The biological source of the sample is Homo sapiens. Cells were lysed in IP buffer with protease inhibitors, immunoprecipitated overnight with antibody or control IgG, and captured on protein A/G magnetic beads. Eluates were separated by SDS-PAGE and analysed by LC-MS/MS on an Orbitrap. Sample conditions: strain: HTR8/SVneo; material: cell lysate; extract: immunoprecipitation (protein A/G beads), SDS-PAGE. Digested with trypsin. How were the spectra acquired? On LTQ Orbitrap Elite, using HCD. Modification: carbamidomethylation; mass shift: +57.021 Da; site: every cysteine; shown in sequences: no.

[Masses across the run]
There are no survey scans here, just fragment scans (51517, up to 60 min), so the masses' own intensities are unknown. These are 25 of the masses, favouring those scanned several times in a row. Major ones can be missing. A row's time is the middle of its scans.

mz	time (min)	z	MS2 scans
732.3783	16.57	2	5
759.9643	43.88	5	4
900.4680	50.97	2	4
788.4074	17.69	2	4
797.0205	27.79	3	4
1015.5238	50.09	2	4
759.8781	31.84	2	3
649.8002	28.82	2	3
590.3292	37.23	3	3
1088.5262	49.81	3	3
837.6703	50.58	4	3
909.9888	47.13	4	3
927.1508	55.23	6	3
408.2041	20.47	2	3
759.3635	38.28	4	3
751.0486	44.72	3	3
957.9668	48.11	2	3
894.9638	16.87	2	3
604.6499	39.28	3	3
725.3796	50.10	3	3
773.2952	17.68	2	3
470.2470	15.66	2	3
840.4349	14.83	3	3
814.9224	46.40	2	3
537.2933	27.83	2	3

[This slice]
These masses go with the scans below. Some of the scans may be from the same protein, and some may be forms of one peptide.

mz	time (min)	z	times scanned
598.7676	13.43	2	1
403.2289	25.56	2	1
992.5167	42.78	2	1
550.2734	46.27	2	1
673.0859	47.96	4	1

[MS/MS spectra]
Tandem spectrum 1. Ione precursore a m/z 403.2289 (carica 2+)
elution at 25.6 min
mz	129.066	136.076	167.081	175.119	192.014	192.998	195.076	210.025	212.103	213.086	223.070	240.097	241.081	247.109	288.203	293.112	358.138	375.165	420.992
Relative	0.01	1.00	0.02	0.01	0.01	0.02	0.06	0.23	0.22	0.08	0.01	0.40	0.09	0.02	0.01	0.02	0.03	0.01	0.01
Possible sequences: unidentified

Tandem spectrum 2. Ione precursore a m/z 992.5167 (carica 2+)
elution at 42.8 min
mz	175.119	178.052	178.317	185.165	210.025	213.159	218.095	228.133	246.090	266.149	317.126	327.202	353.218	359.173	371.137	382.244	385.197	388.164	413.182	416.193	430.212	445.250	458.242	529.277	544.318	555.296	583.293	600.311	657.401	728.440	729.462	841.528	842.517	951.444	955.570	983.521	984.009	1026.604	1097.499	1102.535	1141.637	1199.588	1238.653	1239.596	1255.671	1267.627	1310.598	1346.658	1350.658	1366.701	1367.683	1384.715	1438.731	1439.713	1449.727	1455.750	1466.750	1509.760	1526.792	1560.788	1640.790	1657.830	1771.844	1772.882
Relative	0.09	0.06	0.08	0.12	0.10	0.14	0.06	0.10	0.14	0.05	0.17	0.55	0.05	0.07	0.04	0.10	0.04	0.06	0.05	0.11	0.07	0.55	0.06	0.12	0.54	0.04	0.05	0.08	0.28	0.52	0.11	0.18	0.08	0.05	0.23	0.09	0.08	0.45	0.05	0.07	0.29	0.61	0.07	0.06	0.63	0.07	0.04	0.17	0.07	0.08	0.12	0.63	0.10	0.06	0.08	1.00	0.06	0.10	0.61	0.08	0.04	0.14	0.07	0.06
Possible sequences:
1. VLNMAAENDANIAIVGNVR [0.99]
From: Neurexin-1 (NRXN1, Q9ULB1)
Interpreted peaks:
1455.750,y14
1255.671,y12
1384.715,y13
1526.792,y15
445.250,y4
327.202,b3
544.318,y5
728.440,y7
1026.604,y10
1141.637,y11
657.401,y6
955.570,y9
841.528,y8
317.126,internal NMA
246.090,internal NM
1657.830,y16
213.159,b2
1367.683,y13-17
185.165,a2
529.277,b5
1438.731,y14-17
228.133,internal LN
1509.760,y15-17
175.119,y1
984.009,precursor-17^2
1366.701,y13-18
600.311,b6
430.212,internal LNMA
359.173,internal LNM
1238.653,y12-17
388.164,internal NMAA
218.095,internal NM-28
458.242,b4
583.293,b6-17
1640.790,y16-17
1310.598,b13-17
Probable second peptide in the scan: AAPSVTLFPPSSEELQANK [z=2] - y10 1102.535, y11 1199.588, y12 1346.658, y14 1560.788

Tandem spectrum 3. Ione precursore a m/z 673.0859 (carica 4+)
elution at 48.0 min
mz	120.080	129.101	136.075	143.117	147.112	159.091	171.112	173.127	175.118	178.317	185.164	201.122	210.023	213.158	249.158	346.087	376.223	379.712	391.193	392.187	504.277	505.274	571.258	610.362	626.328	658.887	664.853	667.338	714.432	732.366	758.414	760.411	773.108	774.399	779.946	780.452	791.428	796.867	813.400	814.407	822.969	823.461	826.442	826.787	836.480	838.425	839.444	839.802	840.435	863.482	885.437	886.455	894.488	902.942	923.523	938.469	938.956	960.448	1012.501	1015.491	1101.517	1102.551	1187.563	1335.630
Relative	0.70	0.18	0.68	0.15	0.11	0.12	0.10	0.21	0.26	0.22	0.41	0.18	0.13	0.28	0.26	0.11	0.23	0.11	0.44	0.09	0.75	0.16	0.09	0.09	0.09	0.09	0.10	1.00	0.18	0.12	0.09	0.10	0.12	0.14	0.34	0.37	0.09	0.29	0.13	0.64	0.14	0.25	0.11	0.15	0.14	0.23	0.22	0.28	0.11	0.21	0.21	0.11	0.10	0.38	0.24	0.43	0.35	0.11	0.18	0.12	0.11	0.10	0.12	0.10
Possible sequences:
1. VLYIDIDIHHGDGVQEAFYLTDR [0.90]
From: Histone deacetylase 3 (HDAC3, O15379)
Interpreted peaks:
667.338,y5
504.277,y4
120.080,imm(F)
136.075,imm(Y)
814.407,y6
391.193,y3
938.469,b17^2
185.164,a2
902.942,b16^2
213.158,b2
175.118,y1
838.425,b15^2
376.223,b3
885.437,y7
774.399,b14^2

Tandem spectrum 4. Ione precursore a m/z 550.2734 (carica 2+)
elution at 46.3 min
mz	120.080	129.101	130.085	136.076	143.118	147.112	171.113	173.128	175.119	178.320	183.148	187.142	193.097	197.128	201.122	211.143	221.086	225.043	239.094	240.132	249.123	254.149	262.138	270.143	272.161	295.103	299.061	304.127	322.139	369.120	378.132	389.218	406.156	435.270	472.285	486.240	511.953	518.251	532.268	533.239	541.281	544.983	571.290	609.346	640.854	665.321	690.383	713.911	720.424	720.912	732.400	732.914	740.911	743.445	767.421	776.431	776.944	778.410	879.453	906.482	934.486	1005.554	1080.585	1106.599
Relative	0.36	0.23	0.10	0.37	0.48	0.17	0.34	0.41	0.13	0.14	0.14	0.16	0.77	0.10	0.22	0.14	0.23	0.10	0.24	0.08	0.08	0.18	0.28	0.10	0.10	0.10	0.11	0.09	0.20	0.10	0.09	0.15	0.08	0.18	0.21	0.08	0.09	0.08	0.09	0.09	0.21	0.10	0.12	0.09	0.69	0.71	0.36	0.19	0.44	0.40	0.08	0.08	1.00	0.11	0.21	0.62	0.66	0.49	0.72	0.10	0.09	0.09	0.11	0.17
Possible sequences:
1. ASYLFQQDK [0.98]
From: Cysteine sulfinic acid decarboxylase (CSAD, Q9Y600) (or a close relative)
Interpreted peaks:
665.321,y5
778.410,y6
136.076,imm(Y)
120.080,imm(F)
262.138,y2
129.101,y1-18
322.139,b3
147.112,y1
130.085,y1-17
304.127,b3-18
518.251,y4

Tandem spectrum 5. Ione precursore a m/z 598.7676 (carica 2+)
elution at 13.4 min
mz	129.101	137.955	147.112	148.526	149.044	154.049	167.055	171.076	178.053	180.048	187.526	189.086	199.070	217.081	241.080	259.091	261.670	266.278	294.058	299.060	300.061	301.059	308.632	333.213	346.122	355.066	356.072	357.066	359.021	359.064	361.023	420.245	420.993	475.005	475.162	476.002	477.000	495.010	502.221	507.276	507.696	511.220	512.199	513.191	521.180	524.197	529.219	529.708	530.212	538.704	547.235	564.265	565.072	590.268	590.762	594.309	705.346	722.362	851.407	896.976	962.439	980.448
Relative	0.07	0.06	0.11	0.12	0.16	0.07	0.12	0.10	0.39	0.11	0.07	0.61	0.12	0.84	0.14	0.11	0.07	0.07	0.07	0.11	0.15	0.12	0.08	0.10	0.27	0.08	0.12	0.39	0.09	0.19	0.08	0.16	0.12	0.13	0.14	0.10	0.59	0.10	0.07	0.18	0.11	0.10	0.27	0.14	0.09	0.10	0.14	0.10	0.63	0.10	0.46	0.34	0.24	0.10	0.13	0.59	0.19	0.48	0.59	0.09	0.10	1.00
Possible sequences:
1. SEEEQSSSSVK [0.99]
From: Heterogeneous nuclear ribonucleoproteins C1/C2 (HNRNPC, P07910)
Interpreted peaks:
980.448,y9
217.081,b2
189.086,a2
594.309,y6
851.407,y8
722.362,y7
346.122,b3
705.346,y7-17
507.276,y5
420.245,y4
241.080,internal EE-18
475.162,b4
199.070,b2-18
259.091,internal EE
147.112,y1
333.213,y3
962.439,y9-18
129.101,y1-18

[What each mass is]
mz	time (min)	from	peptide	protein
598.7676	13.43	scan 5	SEEEQSSSSVK	HNRNPC
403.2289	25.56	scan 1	no label	-
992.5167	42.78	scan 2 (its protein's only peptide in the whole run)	VLNMAAENDANIAIVGNVR	NRXN1 (rests on one peptide)
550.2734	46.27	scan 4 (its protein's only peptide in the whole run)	ASYLFQQDK	CSAD (or a close relative) (rests on one peptide)
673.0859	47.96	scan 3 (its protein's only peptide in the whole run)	VLYIDIDIHHGDGVQEAFYLTDR	HDAC3 (rests on one peptide)